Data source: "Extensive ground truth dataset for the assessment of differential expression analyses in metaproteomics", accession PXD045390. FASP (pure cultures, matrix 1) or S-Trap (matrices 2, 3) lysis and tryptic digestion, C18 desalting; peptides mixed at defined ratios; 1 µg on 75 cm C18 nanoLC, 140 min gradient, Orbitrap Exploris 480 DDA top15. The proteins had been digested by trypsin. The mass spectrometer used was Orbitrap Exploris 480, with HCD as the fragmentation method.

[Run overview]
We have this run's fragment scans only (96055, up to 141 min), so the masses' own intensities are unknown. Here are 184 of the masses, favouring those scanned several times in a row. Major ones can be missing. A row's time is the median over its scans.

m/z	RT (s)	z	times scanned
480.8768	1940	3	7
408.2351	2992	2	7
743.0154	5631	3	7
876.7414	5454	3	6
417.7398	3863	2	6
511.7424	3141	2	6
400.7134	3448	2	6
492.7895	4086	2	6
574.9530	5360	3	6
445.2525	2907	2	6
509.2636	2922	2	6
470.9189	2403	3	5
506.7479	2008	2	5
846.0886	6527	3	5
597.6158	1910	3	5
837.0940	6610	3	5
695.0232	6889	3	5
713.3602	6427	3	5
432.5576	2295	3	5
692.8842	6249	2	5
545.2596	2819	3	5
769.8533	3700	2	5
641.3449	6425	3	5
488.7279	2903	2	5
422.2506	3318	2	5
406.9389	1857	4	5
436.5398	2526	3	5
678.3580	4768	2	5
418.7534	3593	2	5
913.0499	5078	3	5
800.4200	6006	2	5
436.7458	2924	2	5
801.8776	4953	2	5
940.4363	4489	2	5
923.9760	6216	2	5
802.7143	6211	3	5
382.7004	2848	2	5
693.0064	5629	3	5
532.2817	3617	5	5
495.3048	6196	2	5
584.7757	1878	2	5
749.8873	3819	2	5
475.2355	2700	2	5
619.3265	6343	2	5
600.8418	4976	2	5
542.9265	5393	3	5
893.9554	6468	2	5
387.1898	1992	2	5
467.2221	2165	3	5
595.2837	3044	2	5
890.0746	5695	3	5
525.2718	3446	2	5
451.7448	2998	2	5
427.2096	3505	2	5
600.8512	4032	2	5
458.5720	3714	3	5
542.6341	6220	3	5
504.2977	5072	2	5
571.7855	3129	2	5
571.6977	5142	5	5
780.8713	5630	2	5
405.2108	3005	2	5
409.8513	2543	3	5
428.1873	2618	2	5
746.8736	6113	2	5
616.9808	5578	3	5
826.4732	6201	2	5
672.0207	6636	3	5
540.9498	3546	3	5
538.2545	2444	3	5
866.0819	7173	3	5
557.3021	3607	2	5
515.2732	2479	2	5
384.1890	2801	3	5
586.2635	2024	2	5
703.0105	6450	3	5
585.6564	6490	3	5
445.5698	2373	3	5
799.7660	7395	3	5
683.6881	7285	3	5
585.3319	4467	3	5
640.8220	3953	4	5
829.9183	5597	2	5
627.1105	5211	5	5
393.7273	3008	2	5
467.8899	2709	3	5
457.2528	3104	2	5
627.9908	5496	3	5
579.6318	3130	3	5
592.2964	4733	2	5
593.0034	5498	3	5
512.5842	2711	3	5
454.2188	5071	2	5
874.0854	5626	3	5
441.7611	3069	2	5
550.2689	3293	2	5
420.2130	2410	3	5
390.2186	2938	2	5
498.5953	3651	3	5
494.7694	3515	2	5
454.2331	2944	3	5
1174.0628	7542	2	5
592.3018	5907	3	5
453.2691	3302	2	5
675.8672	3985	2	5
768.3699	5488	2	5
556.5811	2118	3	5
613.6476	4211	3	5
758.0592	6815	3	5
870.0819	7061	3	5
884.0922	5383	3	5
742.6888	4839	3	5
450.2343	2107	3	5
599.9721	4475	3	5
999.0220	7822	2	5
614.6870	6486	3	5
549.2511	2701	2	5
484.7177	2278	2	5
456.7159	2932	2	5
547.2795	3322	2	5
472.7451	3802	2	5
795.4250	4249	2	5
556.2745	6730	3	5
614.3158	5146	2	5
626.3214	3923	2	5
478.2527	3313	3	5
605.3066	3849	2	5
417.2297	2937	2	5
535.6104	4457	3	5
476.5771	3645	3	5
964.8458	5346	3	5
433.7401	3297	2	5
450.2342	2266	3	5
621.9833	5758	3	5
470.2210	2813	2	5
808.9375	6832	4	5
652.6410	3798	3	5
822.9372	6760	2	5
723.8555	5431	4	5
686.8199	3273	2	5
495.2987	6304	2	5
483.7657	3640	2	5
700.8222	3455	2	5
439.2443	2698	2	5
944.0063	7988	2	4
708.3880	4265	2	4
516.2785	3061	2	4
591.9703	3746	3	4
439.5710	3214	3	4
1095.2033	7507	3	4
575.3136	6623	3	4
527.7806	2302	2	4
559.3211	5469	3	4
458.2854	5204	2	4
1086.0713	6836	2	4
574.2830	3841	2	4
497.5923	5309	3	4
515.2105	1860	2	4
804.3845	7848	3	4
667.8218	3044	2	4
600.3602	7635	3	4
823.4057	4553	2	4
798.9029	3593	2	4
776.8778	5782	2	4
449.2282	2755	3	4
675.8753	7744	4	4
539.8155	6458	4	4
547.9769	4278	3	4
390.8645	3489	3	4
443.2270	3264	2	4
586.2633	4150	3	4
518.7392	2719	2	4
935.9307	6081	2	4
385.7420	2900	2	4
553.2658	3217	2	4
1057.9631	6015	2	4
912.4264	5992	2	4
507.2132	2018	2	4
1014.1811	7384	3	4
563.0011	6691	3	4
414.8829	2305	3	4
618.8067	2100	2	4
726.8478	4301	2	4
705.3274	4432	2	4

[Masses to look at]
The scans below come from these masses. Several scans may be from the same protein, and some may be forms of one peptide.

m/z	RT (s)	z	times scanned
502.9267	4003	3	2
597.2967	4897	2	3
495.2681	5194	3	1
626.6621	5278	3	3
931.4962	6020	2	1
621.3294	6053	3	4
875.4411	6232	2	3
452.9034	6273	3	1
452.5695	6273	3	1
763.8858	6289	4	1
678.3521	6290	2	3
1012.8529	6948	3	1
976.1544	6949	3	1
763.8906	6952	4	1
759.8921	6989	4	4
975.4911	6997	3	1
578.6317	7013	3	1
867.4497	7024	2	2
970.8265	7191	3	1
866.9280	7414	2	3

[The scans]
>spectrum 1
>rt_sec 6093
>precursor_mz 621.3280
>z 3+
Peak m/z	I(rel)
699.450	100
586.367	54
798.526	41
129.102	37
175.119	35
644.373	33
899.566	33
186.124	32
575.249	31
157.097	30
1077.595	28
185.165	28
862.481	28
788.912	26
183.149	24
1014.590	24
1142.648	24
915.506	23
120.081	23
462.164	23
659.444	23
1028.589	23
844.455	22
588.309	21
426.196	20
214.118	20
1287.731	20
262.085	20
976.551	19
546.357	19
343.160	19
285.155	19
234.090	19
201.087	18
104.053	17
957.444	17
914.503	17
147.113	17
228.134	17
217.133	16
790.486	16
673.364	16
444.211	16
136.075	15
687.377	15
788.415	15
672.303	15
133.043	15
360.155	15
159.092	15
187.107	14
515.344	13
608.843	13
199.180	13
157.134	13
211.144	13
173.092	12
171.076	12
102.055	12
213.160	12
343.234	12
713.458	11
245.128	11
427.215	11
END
Identified fragments:
- 147.113: y1
- 546.357: y5
- 659.444: y6
- 790.486: y7
- 976.551: y9
- 1077.595: y10
- 1287.731: y12
- 644.373: y12^2
- 262.085: b2
- 462.164: b4
- 575.249: b5
- 672.303: b6
- 129.102: y1-H2O
- 133.043: a1
- 234.090: a2
- 427.215: int PLTD
- 102.055: imm. E
- 104.053: imm. M
Call: C(cam)TAEIPLTDAMIASLKK - 0.99
Likely also present: VGADTVLAQIVR/2 at m/z 621.36, with b2 157.097, y1 175.119, b3 228.134, b4 343.160, b5 444.211, y5 586.367, y6 699.450, y8 899.566, y9 1014.590, y11 1142.648

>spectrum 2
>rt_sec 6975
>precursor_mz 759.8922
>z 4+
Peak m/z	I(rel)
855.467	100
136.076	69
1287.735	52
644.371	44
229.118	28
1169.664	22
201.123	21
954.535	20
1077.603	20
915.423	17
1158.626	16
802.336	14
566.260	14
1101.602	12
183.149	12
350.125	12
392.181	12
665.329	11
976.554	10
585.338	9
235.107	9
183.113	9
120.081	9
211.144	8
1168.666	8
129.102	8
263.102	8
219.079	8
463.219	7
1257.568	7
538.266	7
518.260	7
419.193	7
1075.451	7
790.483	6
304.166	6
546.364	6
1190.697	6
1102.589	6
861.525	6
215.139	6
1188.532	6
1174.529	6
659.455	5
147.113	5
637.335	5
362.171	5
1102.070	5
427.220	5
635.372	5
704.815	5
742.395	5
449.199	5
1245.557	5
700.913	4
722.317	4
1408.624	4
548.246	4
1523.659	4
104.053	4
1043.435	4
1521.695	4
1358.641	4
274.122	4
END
Compared with scan 1, the neutral mass is about 1174.58 Da heavier. Recurring here: that scan's y1, y5, y6, y7, y9, y10, y12 and y12^2.
Identified fragments:
- 147.113: y1
- 546.364: y5
- 659.455: y6
- 790.483: y7
- 861.525: y8
- 976.554: y9
- 1077.603: y10
- 1190.697: y11
- 1287.735: y12
- 644.371: y12^2
- 700.913: y13^2
- 229.118: b2
- 392.181: b3
- 463.219: b4
- 722.317: b6
- 129.102: y1-H2O
- 635.372: y12-H2O^2
- 915.423: b16-NH3^2
- 201.123: a2
- 183.149: int LP-CO
- 211.144: int LP
- 215.139: int LT
- 235.107: int YA
- 274.122: int C(cam)L
- 427.220: int PLTD
- 104.053: imm. M
- 136.076: imm. Y
Call: LDYAVC(cam)LPDKC(cam)TAEIPLTDAMIASLKK - 0.99
Likely also present: FDVGFVPAENLVGR/2 at m/z 760.40, with b2 263.102, b3 362.171, b4 419.193, b5 566.260, b6 665.329, y8 855.467, y9 954.535, y10 1101.602, y11 1158.626

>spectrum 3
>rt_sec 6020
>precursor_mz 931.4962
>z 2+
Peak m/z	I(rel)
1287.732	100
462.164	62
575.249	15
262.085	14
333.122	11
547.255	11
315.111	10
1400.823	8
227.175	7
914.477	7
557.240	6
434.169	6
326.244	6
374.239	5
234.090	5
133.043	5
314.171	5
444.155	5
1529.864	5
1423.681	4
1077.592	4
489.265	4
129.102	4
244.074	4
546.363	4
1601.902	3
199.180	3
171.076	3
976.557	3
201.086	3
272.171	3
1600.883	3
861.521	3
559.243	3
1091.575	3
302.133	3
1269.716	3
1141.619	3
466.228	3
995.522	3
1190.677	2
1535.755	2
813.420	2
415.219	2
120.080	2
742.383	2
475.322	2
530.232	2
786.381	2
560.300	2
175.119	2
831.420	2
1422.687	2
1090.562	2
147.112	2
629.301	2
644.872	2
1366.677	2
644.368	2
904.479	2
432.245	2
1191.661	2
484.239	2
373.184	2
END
Same neutral mass as scan 1, at another charge. Recurring here: scan 1's b4, b5, y1, y5, y9, y10, y12 and y12^2.
Identified fragments:
- 147.112: y1
- 475.322: y4
- 546.363: y5
- 861.521: y8
- 976.557: y9
- 1077.592: y10
- 1190.677: y11
- 1287.732: y12
- 644.368: y12^2
- 1400.823: y13
- 1529.864: y14
- 1600.883: y15
- 262.085: b2
- 333.122: b3
- 462.164: b4
- 575.249: b5
- 129.102: y1-H2O
- 1269.716: y12-H2O
- 244.074: b2-H2O
- 315.111: b3-H2O
- 444.155: b4-H2O
- 557.240: b5-H2O
- 133.043: a1
- 234.090: a2
- 434.169: a4
- 547.255: a5
- 201.086: int AE
- 302.133: int TAE
- 314.171: int AEI
- 415.219: int TAEI
- 644.872: y12^2 13C
Call: C(cam)TAEIPLTDAMIASLKK - 0.99

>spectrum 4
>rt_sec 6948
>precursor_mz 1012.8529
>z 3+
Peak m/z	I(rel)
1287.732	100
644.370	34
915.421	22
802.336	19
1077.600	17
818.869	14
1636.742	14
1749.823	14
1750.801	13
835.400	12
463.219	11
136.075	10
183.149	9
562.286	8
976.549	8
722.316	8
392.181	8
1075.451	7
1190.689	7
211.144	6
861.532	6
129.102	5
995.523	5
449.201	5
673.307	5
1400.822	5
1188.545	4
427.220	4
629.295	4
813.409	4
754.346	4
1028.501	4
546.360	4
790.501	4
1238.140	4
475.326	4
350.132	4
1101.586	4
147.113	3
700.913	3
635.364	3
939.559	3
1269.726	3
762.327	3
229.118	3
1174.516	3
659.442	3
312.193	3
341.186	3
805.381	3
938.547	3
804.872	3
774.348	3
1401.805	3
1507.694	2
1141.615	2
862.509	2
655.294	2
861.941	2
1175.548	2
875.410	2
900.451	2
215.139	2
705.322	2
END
The same neutral mass as scan 2, in a different charge state and at about the same time. The peaks in common include that scan's y6, y8, y9, y10, y11, y12, y12^2 and y13^2.
Identified fragments:
- 147.113: y1
- 475.326: y4
- 546.360: y5
- 659.442: y6
- 861.532: y8
- 976.549: y9
- 1077.600: y10
- 1190.689: y11
- 1287.732: y12
- 644.370: y12^2
- 1400.822: y13
- 700.913: y13^2
- 1101.586: y20^2
- 1238.140: y22^2
- 229.118: b2
- 392.181: b3
- 463.219: b4
- 562.286: b5
- 722.316: b6
- 835.400: b7
- 1507.694: b13
- 754.346: b13^2
- 1636.742: b14
- 818.869: b14^2
- 1749.823: b15
- 875.410: b15^2
- 129.102: y1-H2O
- 1269.726: y12-H2O
- 635.364: y12-H2O^2
- 915.421: b16-NH3^2
- 183.149: int LP-CO
- 211.144: int LP
- 215.139: int LT
- 312.193: int PLT
- 350.132: int DYA
- 427.220: int PLTD
- 449.201: int DYAV
- 629.295: int PLTDAM
- 136.075: imm. Y
Call: LDYAVC(cam)LPDKC(cam)TAEIPLTDAMIASLKK - 0.99

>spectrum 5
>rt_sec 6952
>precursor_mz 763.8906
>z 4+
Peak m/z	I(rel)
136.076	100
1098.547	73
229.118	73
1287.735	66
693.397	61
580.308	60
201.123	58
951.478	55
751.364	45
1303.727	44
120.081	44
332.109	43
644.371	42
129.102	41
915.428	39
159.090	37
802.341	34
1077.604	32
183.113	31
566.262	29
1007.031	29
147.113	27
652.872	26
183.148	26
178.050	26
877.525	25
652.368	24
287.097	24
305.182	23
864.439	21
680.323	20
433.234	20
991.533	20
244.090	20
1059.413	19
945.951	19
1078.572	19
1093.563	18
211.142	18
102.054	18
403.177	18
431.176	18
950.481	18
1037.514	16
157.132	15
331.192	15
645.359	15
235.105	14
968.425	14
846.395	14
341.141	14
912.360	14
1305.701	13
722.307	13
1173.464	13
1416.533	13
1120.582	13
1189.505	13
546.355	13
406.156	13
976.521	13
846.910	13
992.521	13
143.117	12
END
Compared with scan 2, this peptide measures about 15.99 Da heavier. The peaks in common include that scan's b2, y1 and y5. Moved by the same mass, divided by the ion's charge: scan 2's y8 to 877.525, y12 to 1303.727, y12^2 to 652.368.
Identified fragments:
- 147.113: y1
- 546.355: y5
- 877.525: y8
- 1303.727: y12
- 652.368: y12^2
- 229.118: b2
- 129.102: y1-H2O
- 915.428: b16-NH3^2
- 201.123: a2
- 102.054: imm. E
- 136.076: imm. Y
- 652.872: y12^2 13C
Call: LDYAVC(cam)LPDKC(cam)TAEIPLTDAM(ox)IASLKK - 0.60

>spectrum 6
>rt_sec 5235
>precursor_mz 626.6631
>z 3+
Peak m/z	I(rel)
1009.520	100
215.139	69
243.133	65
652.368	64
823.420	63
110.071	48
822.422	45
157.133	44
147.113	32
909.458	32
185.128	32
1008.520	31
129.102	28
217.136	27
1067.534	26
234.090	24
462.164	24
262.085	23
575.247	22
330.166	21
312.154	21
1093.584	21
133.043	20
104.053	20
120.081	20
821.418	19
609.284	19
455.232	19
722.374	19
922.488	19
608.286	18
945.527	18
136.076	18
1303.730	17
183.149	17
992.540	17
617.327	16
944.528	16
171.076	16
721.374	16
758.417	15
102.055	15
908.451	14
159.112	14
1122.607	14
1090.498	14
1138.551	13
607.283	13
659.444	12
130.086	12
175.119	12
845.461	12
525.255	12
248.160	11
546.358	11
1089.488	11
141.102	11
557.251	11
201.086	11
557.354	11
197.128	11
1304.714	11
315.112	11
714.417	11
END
Against scan 3, the neutral mass is about 15.99 Da heavier. The peaks in common include that scan's b2, b4, b5, y1 and y5. Shifted by that mass, divided by the ion's charge: that scan's y9 to 992.540, y10 to 1093.584, y12 to 1303.730, y12^2 to 652.368.
Identified fragments:
- 147.113: y1
- 546.358: y5
- 659.444: y6
- 992.540: y9
- 1093.584: y10
- 1303.730: y12
- 652.368: y12^2
- 262.085: b2
- 462.164: b4
- 575.247: b5
- 129.102: y1-H2O
- 130.086: y1-NH3
- 315.112: b3-H2O
- 133.043: a1
- 234.090: a2
- 312.154: int LTD-H2O
- 330.166: int LTD
- 102.055: imm. E
- 104.053: imm. M
Call: C(cam)TAEIPLTDAM(ox)IASLKK - 0.99

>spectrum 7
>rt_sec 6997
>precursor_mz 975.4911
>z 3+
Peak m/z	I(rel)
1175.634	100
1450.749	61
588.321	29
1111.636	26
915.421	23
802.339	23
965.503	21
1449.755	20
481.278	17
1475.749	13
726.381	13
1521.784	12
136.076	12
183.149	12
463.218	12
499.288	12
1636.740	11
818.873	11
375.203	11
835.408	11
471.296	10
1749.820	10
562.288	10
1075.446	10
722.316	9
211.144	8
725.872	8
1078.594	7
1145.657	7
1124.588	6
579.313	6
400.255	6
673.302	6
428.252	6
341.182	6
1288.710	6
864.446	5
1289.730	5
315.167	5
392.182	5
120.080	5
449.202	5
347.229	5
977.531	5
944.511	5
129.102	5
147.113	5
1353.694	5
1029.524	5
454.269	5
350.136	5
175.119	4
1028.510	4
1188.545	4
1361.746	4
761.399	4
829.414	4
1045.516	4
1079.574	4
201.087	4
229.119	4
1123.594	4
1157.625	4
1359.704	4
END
Relative to scan 4, the neutral mass is about 112.09 Da lighter. The peaks in common include that scan's b4, b5, b6, b7, b14, b14^2, b15 and y1. Moved by the same mass, divided by the ion's charge: that scan's y9 to 864.446 (y8 here), y10 to 965.503 (y9 here), y11 to 1078.594 (y10 here), y12 to 1175.634 (y11 here), y12^2 to 588.321 (y11^2 here).
Identified fragments:
- 147.113: y1
- 347.229: y3
- 864.446: y8
- 965.503: y9
- 1078.594: y10
- 1175.634: y11
- 588.321: y11^2
- 1288.710: y12
- 1045.516: y19^2
- 229.119: b2
- 392.182: b3
- 463.218: b4
- 562.288: b5
- 722.316: b6
- 835.408: b7
- 1636.740: b14
- 818.873: b14^2
- 1749.820: b15
- 129.102: y1-H2O
- 400.255: y4-H2O
- 1111.636: y11-CH4SO
- 1157.625: y11-H2O
- 579.313: y11-H2O^2
- 915.421: b16-NH3^2
- 1188.545: b21-H2O^2
- 183.149: int LP-CO
- 201.087: int AE
- 211.144: int LP
- 341.182: int PDK
- 350.136: int DYA
- 449.202: int DYAV
- 454.269: int LPDK
- 673.302: int PDKC(cam)TA
- 136.076: imm. Y
Call: LDYAVC(cam)LPDKC(cam)TAEIPLTDAM(ox)IASLK - 0.99
Likely also present: TGVGLAPGTAFGQGGELFLR/2 at m/z 974.52, with y1 175.119, b4 315.167, b5 428.252, b6 499.288, y10 1123.594, y14 1449.755

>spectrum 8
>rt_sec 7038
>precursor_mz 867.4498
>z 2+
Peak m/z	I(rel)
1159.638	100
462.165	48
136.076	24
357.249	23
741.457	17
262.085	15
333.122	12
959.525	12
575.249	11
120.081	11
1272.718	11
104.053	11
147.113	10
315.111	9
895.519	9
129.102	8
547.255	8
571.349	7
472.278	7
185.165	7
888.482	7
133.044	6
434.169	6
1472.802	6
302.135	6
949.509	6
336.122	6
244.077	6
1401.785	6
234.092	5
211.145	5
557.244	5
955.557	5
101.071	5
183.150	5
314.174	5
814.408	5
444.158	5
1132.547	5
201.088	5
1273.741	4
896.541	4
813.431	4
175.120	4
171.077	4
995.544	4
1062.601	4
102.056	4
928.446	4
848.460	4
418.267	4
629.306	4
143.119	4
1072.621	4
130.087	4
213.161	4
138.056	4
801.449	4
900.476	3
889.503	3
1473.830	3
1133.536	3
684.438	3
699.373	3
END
Compared with scan 1, this peptide measures about 128.08 Da lighter. Shared peaks include that scan's b2, b4, b5 and y1. Moved by the same mass: that scan's y9 to 848.460 (y8 here), y10 to 949.509 (y9 here), y12 to 1159.638 (y11 here).
Identified fragments:
- 147.113: y1
- 418.267: y4
- 848.460: y8
- 949.509: y9
- 1159.638: y11
- 1272.718: y12
- 1472.802: y14
- 262.085: b2
- 333.122: b3
- 462.165: b4
- 575.249: b5
- 129.102: y1-H2O
- 130.087: y1-NH3
- 244.077: b2-H2O
- 315.111: b3-H2O
- 444.158: b4-H2O
- 557.244: b5-H2O
- 133.044: a1
- 234.092: a2
- 434.169: a4
- 547.255: a5
- 183.150: int IP-CO
- 201.088: int AE
- 211.145: int IP
- 302.135: int TAE
- 102.056: imm. E
- 104.053: imm. M
Call: C(cam)TAEIPLTDAMIASLK - 0.90

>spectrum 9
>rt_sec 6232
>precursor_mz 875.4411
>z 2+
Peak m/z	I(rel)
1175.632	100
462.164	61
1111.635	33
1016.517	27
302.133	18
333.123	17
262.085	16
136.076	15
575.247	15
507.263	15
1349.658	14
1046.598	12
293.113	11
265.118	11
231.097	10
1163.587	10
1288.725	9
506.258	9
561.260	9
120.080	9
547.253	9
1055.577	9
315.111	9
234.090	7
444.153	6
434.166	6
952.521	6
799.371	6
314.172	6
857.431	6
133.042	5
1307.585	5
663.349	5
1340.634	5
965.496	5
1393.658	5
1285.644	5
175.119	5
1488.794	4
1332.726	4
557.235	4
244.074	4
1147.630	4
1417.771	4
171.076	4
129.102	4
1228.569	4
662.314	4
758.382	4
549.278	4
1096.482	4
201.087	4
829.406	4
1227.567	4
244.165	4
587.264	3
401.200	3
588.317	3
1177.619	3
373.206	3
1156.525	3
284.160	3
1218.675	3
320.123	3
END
Compared with scan 8, the neutral mass is about 15.98 Da heavier. Recurring here: that scan's b2, b3, b4 and b5. Shifted by that mass: scan 8's y9 to 965.496, y11 to 1175.632, y12 to 1288.725, y14 to 1488.794.
Identified fragments:
- 965.496: y9
- 1175.632: y11
- 588.317: y11^2
- 1288.725: y12
- 1488.794: y14
- 262.085: b2
- 333.123: b3
- 462.164: b4
- 575.247: b5
- 129.102: y1-H2O
- 1111.635: y11-CH4SO
- 244.074: b2-H2O
- 315.111: b3-H2O
- 444.153: b4-H2O
- 557.235: b5-H2O
- 133.042: a1
- 234.090: a2
- 547.253: a5
- 201.087: int AE
- 302.133: int TAE
- 314.172: int AEI
- 401.200: int LTDA
Call: C(cam)TAEIPLTDAM(ox)IASLK - 0.90
Likely also present: YEFGTDGDGNIILADEIHTPDSSR/3 at m/z 874.74, with y1 175.119, b2 293.113, y5 561.260, y7 799.371, y10 1156.525, y12 1340.634

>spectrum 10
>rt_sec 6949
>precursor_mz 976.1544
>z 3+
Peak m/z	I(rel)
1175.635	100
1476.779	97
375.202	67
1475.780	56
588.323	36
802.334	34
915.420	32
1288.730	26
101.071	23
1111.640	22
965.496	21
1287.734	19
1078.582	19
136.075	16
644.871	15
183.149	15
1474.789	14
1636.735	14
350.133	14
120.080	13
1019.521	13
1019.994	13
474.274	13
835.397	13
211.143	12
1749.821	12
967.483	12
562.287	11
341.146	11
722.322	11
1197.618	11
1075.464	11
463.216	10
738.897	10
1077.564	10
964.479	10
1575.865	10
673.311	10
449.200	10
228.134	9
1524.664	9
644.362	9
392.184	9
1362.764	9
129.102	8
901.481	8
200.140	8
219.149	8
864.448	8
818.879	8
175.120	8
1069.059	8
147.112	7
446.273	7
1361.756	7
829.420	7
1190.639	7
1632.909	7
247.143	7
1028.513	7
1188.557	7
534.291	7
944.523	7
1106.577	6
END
Identified fragments:
- 147.112: y1
- 864.448: y8
- 965.496: y9
- 1078.582: y10
- 1175.635: y11
- 588.323: y11^2
- 1288.730: y12
- 644.871: y12^2
- 392.184: b3
- 463.216: b4
- 562.287: b5
- 722.322: b6
- 835.397: b7
- 1636.735: b14
- 818.879: b14^2
- 1749.821: b15
- 129.102: y1-H2O
- 1111.640: y11-CH4SO
- 915.420: b16-NH3^2
- 1188.557: b21-H2O^2
- 534.291: a5
- 350.133: int DYA
- 449.200: int DYAV
- 136.075: imm. Y
Call: LDYAVC(cam)LPDKC(cam)TAEIPLTDAM(ox)IASLK at M+2 - 0.90

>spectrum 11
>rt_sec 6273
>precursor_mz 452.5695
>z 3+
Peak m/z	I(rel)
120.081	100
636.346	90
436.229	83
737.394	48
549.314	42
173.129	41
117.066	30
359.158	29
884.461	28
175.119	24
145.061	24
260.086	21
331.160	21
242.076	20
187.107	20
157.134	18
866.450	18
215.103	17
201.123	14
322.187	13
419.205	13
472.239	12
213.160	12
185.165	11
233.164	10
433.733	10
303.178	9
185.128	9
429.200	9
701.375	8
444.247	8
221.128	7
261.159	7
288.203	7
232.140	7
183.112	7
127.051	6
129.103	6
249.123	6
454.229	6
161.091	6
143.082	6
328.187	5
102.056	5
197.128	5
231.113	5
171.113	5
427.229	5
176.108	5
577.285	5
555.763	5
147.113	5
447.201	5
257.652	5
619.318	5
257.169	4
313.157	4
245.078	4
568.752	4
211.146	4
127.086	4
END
Identified fragments:
- 175.119: y1
- 322.187: y2
- 436.229: y3
- 549.314: y4
- 636.346: y5
- 737.394: y6
- 884.461: y7
- 145.061: b2
- 260.086: b3
- 359.158: b4
- 472.239: b5
- 419.205: y3-NH3
- 866.450: y7-H2O
- 433.733: y7-H2O^2
- 127.051: b2-H2O
- 242.076: b3-H2O
- 454.229: b5-H2O
- 117.066: a2
- 331.160: a4
- 444.247: a5
- 173.129: int SI-CO
- 183.112: int SI-H2O
- 185.165: int VI-CO
- 187.107: int DV-CO
- 201.123: int SI
- 213.160: int VI
- 215.103: int DV
- 221.128: int FT-CO
- 231.113: int FT-H2O
- 233.164: int IF-CO
- 249.123: int FT
- 261.159: int IF
- 328.187: int DVI
- 120.081: imm. F
Call: GSDVIFTSINFR - 0.99

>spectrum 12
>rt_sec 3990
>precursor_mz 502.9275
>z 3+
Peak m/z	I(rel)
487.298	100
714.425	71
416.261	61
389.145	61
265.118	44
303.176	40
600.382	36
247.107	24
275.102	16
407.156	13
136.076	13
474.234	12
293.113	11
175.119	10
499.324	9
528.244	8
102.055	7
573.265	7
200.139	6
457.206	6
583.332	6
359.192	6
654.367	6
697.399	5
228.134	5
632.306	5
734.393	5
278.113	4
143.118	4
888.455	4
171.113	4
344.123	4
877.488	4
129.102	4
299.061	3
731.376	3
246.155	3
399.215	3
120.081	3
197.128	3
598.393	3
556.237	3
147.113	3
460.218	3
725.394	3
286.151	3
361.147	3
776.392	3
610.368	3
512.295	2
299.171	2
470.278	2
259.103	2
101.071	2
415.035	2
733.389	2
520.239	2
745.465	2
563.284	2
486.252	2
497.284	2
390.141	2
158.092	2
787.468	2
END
Identified fragments:
- 147.113: y1
- 359.192: y3
- 632.306: y5
- 731.376: y6
- 776.392: b7
- 129.102: y1-H2O
- 474.234: y8-H2O^2
- 158.092: a2
- 101.071: imm. Q
- 136.076: imm. Y
Call: GQKLDYAVC(cam)LPDK - 0.90
Likely also present: EYNLALGAR/2 at m/z 503.77, with y1 175.119, y2 246.155, b2 293.113, y3 303.176, b3 407.156, y4 416.261, y5 487.298, b4 520.239, y6 600.382, y7 714.425, y8 877.488

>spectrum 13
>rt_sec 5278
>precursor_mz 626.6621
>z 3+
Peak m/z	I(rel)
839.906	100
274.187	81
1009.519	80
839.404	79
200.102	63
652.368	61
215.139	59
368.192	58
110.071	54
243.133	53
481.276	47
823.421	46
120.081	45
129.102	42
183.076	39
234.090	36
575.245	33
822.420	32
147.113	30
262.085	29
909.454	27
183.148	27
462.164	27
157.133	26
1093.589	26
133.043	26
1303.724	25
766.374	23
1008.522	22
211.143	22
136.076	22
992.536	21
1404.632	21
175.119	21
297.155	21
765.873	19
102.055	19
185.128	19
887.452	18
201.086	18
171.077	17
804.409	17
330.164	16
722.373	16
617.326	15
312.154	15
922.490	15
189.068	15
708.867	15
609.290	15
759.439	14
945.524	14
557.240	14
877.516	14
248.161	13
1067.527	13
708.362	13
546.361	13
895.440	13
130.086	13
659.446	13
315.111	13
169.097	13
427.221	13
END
The same precursor as scan 6. Recurring here: scan 6's b5, y1, y5, y6, y9, y10, y12 and y12^2.
Identified fragments:
- 147.113: y1
- 546.361: y5
- 659.446: y6
- 877.516: y8
- 992.536: y9
- 1093.589: y10
- 1303.724: y12
- 652.368: y12^2
- 262.085: b2
- 462.164: b4
- 575.245: b5
- 129.102: y1-H2O
- 130.086: y1-NH3
- 315.111: b3-H2O
- 557.240: b5-H2O
- 133.043: a1
- 234.090: a2
- 312.154: int LTD-H2O
- 330.164: int LTD
- 427.221: int PLTD
- 102.055: imm. E
Call: C(cam)TAEIPLTDAM(ox)IASLKK - 0.99

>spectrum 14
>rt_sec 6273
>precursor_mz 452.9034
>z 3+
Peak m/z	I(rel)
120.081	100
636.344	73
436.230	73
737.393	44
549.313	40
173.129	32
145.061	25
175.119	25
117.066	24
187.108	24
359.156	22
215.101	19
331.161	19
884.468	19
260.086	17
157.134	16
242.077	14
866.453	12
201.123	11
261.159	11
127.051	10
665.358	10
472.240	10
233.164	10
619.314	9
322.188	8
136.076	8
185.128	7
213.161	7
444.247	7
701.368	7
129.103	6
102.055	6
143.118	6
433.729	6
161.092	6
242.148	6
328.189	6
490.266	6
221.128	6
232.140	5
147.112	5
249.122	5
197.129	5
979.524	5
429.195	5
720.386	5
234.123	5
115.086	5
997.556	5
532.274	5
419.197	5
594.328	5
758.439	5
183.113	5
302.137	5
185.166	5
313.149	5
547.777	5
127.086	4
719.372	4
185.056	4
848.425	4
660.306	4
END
Identified fragments:
- 175.119: y1
- 322.188: y2
- 436.230: y3
- 549.313: y4
- 636.344: y5
- 737.393: y6
- 884.468: y7
- 997.556: y8
- 145.061: b2
- 260.086: b3
- 359.156: b4
- 472.240: b5
- 619.314: b6
- 419.197: y3-NH3
- 866.453: y7-H2O
- 433.729: y7-H2O^2
- 979.524: y8-H2O
- 490.266: y8-H2O^2
- 127.051: b2-H2O
- 242.077: b3-H2O
- 117.066: a2
- 331.161: a4
- 444.247: a5
- 173.129: int SI-CO
- 183.113: int SI-H2O
- 185.166: int VI-CO
- 187.108: int DV-CO
- 201.123: int SI
- 213.161: int VI
- 215.101: int DV
- 221.128: int FT-CO
- 233.164: int IF-CO
- 249.122: int FT
- 261.159: int IF
- 302.137: int SDV
- 328.189: int DVI
- 120.081: imm. F
Call: GSDVIFTSINFR at M+1 - 0.99

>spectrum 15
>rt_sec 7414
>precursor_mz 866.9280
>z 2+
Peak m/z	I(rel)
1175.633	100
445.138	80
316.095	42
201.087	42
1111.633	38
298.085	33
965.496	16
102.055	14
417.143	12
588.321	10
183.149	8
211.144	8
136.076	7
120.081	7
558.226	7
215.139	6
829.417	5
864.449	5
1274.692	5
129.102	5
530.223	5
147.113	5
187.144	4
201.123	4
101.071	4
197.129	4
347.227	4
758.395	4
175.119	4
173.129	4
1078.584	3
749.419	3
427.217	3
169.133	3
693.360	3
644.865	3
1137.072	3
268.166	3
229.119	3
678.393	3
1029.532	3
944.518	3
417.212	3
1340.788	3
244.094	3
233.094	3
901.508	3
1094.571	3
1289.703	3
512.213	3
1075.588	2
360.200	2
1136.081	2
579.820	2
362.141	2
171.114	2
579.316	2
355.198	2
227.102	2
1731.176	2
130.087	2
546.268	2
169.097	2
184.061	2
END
Compared with scan 9, the neutral mass is about 17.03 Da lighter. Recurring here: that scan's y9, y11 and y11^2. Moved by the same mass: that scan's b3 to 316.095, b4 to 445.138, b5 to 558.226.
Identified fragments:
- 147.113: y1
- 347.227: y3
- 678.393: y6
- 749.419: y7
- 864.449: y8
- 965.496: y9
- 1078.584: y10
- 1175.633: y11
- 588.321: y11^2
- 644.865: y12^2
- 316.095: b3
- 445.138: b4
- 558.226: b5
- 129.102: y1-H2O
- 130.087: y1-NH3
- 1111.633: y11-CH4SO
- 579.316: y11-H2O^2
- 298.085: b3-H2O
- 417.143: a4
- 530.223: a5
- 173.129: int SL-CO
- 183.149: int IP-CO
- 187.144: int LT-CO
- 197.129: int LT-H2O
- 201.087: int AE
- 201.123: int SL
- 211.144: int IP
- 215.139: int LT
- 427.217: int PLTD
- 102.055: imm. E
- 579.820: y11-H2O^2 13C
Call: C(pyrocam)TAEIPLTDAM(ox)IASLK - 0.70

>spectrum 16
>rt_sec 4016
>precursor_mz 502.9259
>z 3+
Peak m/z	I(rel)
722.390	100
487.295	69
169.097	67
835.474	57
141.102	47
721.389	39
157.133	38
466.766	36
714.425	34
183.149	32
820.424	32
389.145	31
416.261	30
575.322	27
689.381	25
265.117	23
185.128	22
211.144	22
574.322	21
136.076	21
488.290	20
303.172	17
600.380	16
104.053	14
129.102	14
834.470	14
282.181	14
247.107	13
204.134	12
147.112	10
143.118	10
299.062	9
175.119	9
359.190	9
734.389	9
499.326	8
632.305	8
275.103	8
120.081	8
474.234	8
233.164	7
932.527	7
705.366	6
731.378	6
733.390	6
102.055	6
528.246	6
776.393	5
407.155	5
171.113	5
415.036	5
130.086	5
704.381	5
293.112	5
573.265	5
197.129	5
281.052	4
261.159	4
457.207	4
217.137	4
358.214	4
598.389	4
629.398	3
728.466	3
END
The same precursor as scan 12 and at about the same time. The peaks in common include scan 12's b7, y1, y3, y5 and y6.
Identified fragments:
- 147.112: y1
- 359.190: y3
- 632.305: y5
- 731.378: y6
- 705.366: b6
- 776.393: b7
- 129.102: y1-H2O
- 130.086: y1-NH3
- 474.234: y8-H2O^2
- 136.076: imm. Y
Call: GQKLDYAVC(cam)LPDK - 0.90
Likely also present: EYNLALGAR/2 at m/z 503.77, with y1 175.119, b2 293.112, b3 407.155, y4 416.261, y5 487.295, y6 600.380, y7 714.425

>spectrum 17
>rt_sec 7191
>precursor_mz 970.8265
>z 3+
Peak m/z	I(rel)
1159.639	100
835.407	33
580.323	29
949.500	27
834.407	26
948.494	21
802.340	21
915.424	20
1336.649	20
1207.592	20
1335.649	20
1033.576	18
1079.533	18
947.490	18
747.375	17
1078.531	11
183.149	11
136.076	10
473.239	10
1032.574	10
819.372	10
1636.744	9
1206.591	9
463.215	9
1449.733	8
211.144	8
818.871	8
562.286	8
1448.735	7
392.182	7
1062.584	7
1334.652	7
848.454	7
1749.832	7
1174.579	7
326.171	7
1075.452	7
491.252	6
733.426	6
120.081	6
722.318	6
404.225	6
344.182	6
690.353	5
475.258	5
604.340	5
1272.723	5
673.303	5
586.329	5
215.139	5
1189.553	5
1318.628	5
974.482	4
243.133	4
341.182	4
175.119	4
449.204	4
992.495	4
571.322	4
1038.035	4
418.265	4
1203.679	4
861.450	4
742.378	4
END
Identified fragments:
- 418.265: y4
- 733.426: y7
- 848.454: y8
- 949.500: y9
- 475.258: y9^2
- 1062.584: y10
- 1159.639: y11
- 580.323: y11^2
- 1272.723: y12
- 392.182: b3
- 463.215: b4
- 562.286: b5
- 722.318: b6
- 835.407: b7
- 1636.744: b14
- 818.871: b14^2
- 1749.832: b15
- 1189.553: b21^2
- 571.322: y11-H2O^2
- 915.424: b16-NH3^2
- 183.149: int LP-CO
- 211.144: int LP
- 215.139: int LT
- 243.133: int EI
- 326.171: int LPD
- 341.182: int PDK
- 449.204: int DYAV
- 136.076: imm. Y
- 819.372: b14^2 13C
Call: LDYAVC(cam)LPDKC(cam)TAEIPLTDAMIASLK at M+2 - 0.99

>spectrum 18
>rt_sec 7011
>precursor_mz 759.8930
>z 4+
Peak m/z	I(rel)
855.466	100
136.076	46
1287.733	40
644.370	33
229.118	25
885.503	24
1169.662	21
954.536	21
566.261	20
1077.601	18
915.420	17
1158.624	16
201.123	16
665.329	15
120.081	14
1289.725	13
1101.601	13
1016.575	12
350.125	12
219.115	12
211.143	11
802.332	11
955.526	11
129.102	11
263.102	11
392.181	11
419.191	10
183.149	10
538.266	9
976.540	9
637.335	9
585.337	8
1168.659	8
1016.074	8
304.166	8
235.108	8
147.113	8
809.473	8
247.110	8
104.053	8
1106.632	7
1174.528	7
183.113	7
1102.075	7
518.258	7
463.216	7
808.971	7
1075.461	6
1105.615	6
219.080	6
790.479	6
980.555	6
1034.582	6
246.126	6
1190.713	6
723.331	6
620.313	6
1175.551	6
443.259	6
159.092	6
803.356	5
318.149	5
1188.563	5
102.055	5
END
The same precursor as scan 2. Shared peaks include that scan's b3, b4, y1, y7, y9, y10, y12 and y12^2.
Identified fragments:
- 147.113: y1
- 790.479: y7
- 976.540: y9
- 1077.601: y10
- 1287.733: y12
- 644.370: y12^2
- 229.118: b2
- 392.181: b3
- 463.216: b4
- 129.102: y1-H2O
- 915.420: b16-NH3^2
- 201.123: a2
- 102.055: imm. E
- 104.053: imm. M
- 136.076: imm. Y
Call: LDYAVC(cam)LPDKC(cam)TAEIPLTDAMIASLKK - 0.90

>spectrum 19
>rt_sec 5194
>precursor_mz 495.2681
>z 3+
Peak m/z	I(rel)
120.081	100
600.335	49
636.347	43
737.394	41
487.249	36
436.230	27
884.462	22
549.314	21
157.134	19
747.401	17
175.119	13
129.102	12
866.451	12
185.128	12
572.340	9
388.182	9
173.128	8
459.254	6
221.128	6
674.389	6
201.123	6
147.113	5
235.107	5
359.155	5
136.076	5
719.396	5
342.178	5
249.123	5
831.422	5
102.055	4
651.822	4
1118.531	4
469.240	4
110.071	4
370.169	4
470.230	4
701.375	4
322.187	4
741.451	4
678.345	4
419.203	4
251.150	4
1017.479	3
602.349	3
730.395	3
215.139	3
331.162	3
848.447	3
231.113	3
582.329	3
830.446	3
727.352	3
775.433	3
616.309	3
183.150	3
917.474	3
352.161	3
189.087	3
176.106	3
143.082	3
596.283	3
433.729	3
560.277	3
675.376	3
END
Against scan 11, this peptide measures about 128.10 Da heavier. Recurring here: scan 11's y1, y2, y3, y4, y5, y6 and y7. Shifted by that mass: that scan's b3 to 388.182 (b4 here), b4 to 487.249 (b5 here), b5 to 600.335 (b6 here).
Identified fragments:
- 175.119: y1
- 322.187: y2
- 436.230: y3
- 549.314: y4
- 636.347: y5
- 737.394: y6
- 884.462: y7
- 678.345: y12^2
- 388.182: b4
- 487.249: b5
- 600.335: b6
- 747.401: b7
- 848.447: b8
- 419.203: y3-NH3
- 866.451: y7-H2O
- 433.729: y7-H2O^2
- 370.169: b4-H2O
- 469.240: b5-H2O
- 582.329: b6-H2O
- 830.446: b8-H2O
- 831.422: b8-NH3
- 917.474: b9-H2O
- 459.254: a5
- 572.340: a6
- 173.128: int SI-CO
- 189.087: int TS
- 201.123: int SI
- 221.128: int FT-CO
- 231.113: int FT-H2O
- 249.123: int FT
- 359.155: int GSDV
- 120.081: imm. F
Call: KGSDVIFTSINFR - 0.99

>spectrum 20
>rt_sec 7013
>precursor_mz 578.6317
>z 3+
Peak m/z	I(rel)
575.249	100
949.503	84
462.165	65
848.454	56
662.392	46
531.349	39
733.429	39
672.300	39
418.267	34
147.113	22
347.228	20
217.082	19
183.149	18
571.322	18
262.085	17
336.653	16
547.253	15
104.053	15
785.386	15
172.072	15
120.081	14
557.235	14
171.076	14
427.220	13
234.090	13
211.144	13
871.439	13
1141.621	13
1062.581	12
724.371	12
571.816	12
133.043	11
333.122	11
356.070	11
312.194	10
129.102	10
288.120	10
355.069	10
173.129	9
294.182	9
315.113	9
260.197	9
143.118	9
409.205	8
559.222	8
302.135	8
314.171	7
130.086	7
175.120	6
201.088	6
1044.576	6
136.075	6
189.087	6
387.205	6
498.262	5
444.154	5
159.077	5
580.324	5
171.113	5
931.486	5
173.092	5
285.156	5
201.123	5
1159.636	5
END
Same neutral mass as scan 8, in a different charge state and at about the same time. Recurring here: scan 8's b3, b4, b5, y1, y4, y8, y9 and y11.
Identified fragments:
- 147.113: y1
- 260.197: y2
- 347.228: y3
- 418.267: y4
- 531.349: y5
- 662.392: y6
- 733.429: y7
- 848.454: y8
- 949.503: y9
- 1062.581: y10
- 1159.636: y11
- 580.324: y11^2
- 262.085: b2
- 333.122: b3
- 462.165: b4
- 575.249: b5
- 672.300: b6
- 785.386: b7
- 129.102: y1-H2O
- 130.086: y1-NH3
- 201.123: y4-NH3^2
- 931.486: y9-H2O
- 1044.576: y10-H2O
- 1141.621: y11-H2O
- 571.322: y11-H2O^2
- 571.816: y11-NH3^2
- 315.113: b3-H2O
- 444.154: b4-H2O
- 557.235: b5-H2O
- 133.043: a1
- 234.090: a2
- 547.253: a5
- 159.077: int AS
- 173.092: int TA
- 183.149: int IP-CO
- 189.087: int TD-CO
- 201.088: int AE
- 211.144: int IP
- 217.082: int TD
- 288.120: int TDA
- 302.135: int TAE
- 314.171: int AEI
- 387.205: int AMIA
- 427.220: int PLTD
- 104.053: imm. M
Call: C(cam)TAEIPLTDAMIASLK - 0.99

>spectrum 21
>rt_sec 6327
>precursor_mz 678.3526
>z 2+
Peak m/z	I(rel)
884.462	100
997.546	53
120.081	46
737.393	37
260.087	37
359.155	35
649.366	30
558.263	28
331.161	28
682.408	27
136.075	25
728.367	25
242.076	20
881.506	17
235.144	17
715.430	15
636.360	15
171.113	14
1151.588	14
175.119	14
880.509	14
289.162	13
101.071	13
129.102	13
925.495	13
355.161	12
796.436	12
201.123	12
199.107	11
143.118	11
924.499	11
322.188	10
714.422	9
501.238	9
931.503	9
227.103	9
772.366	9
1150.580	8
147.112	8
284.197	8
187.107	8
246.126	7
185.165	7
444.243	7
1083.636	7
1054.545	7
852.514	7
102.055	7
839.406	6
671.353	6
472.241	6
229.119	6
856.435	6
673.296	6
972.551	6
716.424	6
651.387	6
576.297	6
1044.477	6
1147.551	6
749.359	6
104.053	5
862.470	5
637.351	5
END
The same neutral mass as scan 11, in a different charge state. Recurring here: that scan's b3, b4, b5, y1, y2, y6 and y7.
Identified fragments:
- 175.119: y1
- 322.188: y2
- 737.393: y6
- 884.462: y7
- 997.546: y8
- 260.087: b3
- 359.155: b4
- 472.241: b5
- 242.076: b3-H2O
- 331.161: a4
- 444.243: a5
- 120.081: imm. F
Call: GSDVIFTSINFR - 0.99
Likely also present: MGEGQVAVISGFQGLGPDNR/3 at m/z 678.00, with y2 289.162, y4 501.238, y5 558.263, b7 673.296, y7 728.367, b8 772.366, y11 1147.551

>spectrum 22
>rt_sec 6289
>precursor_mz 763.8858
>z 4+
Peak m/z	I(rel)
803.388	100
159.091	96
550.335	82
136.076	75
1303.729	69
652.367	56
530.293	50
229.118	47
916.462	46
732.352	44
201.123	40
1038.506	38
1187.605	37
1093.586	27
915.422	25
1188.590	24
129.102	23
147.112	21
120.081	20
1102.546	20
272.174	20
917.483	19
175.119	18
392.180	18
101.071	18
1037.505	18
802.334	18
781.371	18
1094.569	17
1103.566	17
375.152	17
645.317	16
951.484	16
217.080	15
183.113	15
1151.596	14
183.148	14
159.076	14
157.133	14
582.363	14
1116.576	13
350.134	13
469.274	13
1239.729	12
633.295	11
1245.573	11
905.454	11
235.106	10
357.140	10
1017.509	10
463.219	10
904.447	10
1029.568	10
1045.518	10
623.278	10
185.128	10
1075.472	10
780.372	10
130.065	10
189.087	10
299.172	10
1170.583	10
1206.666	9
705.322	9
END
Against scan 18, this peptide measures about 15.97 Da heavier. Shared peaks include scan 18's b2, b3, b4 and y1. Shifted by that mass, divided by the ion's charge: that scan's y10 to 1093.586, y12 to 1303.729, y12^2 to 652.367.
Identified fragments:
- 147.112: y1
- 1093.586: y10
- 1206.666: y11
- 1303.729: y12
- 652.367: y12^2
- 229.118: b2
- 392.180: b3
- 463.219: b4
- 129.102: y1-H2O
- 1239.729: y12-CH4SO
- 915.422: b16-NH3^2
- 1245.573: b22-NH3^2
- 201.123: a2
- 350.134: int DYA
- 136.076: imm. Y
Call: LDYAVC(cam)LPDKC(cam)TAEIPLTDAM(ox)IASLKK - 0.90
Likely also present: VAQGLIYGENAAWIASDPAQSK/3 at m/z 763.72, with b3 299.172, b5 469.274, y5 530.293, b6 582.363, y6 645.317, y7 732.352, y8 803.388, y10 1102.546, b12 1187.605

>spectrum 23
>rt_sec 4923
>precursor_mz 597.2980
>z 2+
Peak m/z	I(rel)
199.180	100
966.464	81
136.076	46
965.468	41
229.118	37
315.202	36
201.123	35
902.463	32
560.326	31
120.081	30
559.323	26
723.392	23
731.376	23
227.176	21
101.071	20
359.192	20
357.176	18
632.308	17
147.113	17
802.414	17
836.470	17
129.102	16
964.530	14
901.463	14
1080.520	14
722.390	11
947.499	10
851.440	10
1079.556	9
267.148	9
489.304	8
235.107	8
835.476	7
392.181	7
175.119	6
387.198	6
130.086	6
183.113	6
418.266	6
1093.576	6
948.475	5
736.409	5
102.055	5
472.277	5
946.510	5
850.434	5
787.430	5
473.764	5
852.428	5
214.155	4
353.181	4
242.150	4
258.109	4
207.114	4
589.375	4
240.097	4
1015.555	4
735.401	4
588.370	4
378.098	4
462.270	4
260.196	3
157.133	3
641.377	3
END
Compared with scan 16, the neutral mass is about 313.17 Da lighter. Shared peaks include that scan's y1, y3, y5 and y6. Shifted by that mass: scan 16's b6 to 392.181 (b3 here).
Identified fragments:
- 147.113: y1
- 359.192: y3
- 472.277: y4
- 632.308: y5
- 731.376: y6
- 802.414: y7
- 965.468: y8
- 229.118: b2
- 392.181: b3
- 129.102: y1-H2O
- 130.086: y1-NH3
- 201.123: a2
- 136.076: imm. Y
Call: LDYAVC(cam)LPDK - 0.99

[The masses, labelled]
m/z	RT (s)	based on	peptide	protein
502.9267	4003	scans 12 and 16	GQKLDYAVC(cam)LPDK	Invasion-associated protein (Q1MGN9)
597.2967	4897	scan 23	LDYAVC(cam)LPDK	Invasion-associated protein (Q1MGN9)
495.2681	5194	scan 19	KGSDVIFTSINFR	Invasion-associated protein (Q1MGN9)
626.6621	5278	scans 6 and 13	C(cam)TAEIPLTDAM(ox)IASLKK	Invasion-associated protein (Q1MGN9)
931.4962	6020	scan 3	C(cam)TAEIPLTDAMIASLKK	Invasion-associated protein (Q1MGN9)
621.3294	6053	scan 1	C(cam)TAEIPLTDAMIASLKK	Invasion-associated protein (Q1MGN9)
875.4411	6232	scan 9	C(cam)TAEIPLTDAM(ox)IASLK	Invasion-associated protein (Q1MGN9)
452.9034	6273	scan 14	GSDVIFTSINFR at M+1	Invasion-associated protein (Q1MGN9)
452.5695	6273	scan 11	GSDVIFTSINFR	Invasion-associated protein (Q1MGN9)
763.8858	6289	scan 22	LDYAVC(cam)LPDKC(cam)TAEIPLTDAM(ox)IASLKK	Invasion-associated protein (Q1MGN9)
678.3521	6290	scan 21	GSDVIFTSINFR	Invasion-associated protein (Q1MGN9)
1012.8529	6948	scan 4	LDYAVC(cam)LPDKC(cam)TAEIPLTDAMIASLKK	Invasion-associated protein (Q1MGN9)
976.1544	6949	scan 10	LDYAVC(cam)LPDKC(cam)TAEIPLTDAM(ox)IASLK at M+2	Invasion-associated protein (Q1MGN9)
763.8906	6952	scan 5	LDYAVC(cam)LPDKC(cam)TAEIPLTDAM(ox)IASLKK (uncertain)	Invasion-associated protein (Q1MGN9), if the peptide is right
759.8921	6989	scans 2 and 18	LDYAVC(cam)LPDKC(cam)TAEIPLTDAMIASLKK	Invasion-associated protein (Q1MGN9)
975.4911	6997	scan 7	LDYAVC(cam)LPDKC(cam)TAEIPLTDAM(ox)IASLK	Invasion-associated protein (Q1MGN9)
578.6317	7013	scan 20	C(cam)TAEIPLTDAMIASLK	Invasion-associated protein (Q1MGN9)
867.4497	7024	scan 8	C(cam)TAEIPLTDAMIASLK	Invasion-associated protein (Q1MGN9)
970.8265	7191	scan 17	LDYAVC(cam)LPDKC(cam)TAEIPLTDAMIASLK at M+2	Invasion-associated protein (Q1MGN9)
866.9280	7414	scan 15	C(pyrocam)TAEIPLTDAM(ox)IASLK (uncertain)	Invasion-associated protein (Q1MGN9), if the peptide is right

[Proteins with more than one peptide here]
- Scans 1, 2, 3, 4, 6, 7, 8, 9, 10, 11, 12, 13, 14, 16, 17, 18, 19, 20, 21, 22 and 23: 8 peptides of Invasion-associated protein (RL2390, Q1MGN9, Rhizobium johnstonii). These scans cover residues 121-162 of its 221 residues. Scans 5 and 15 may belong here too.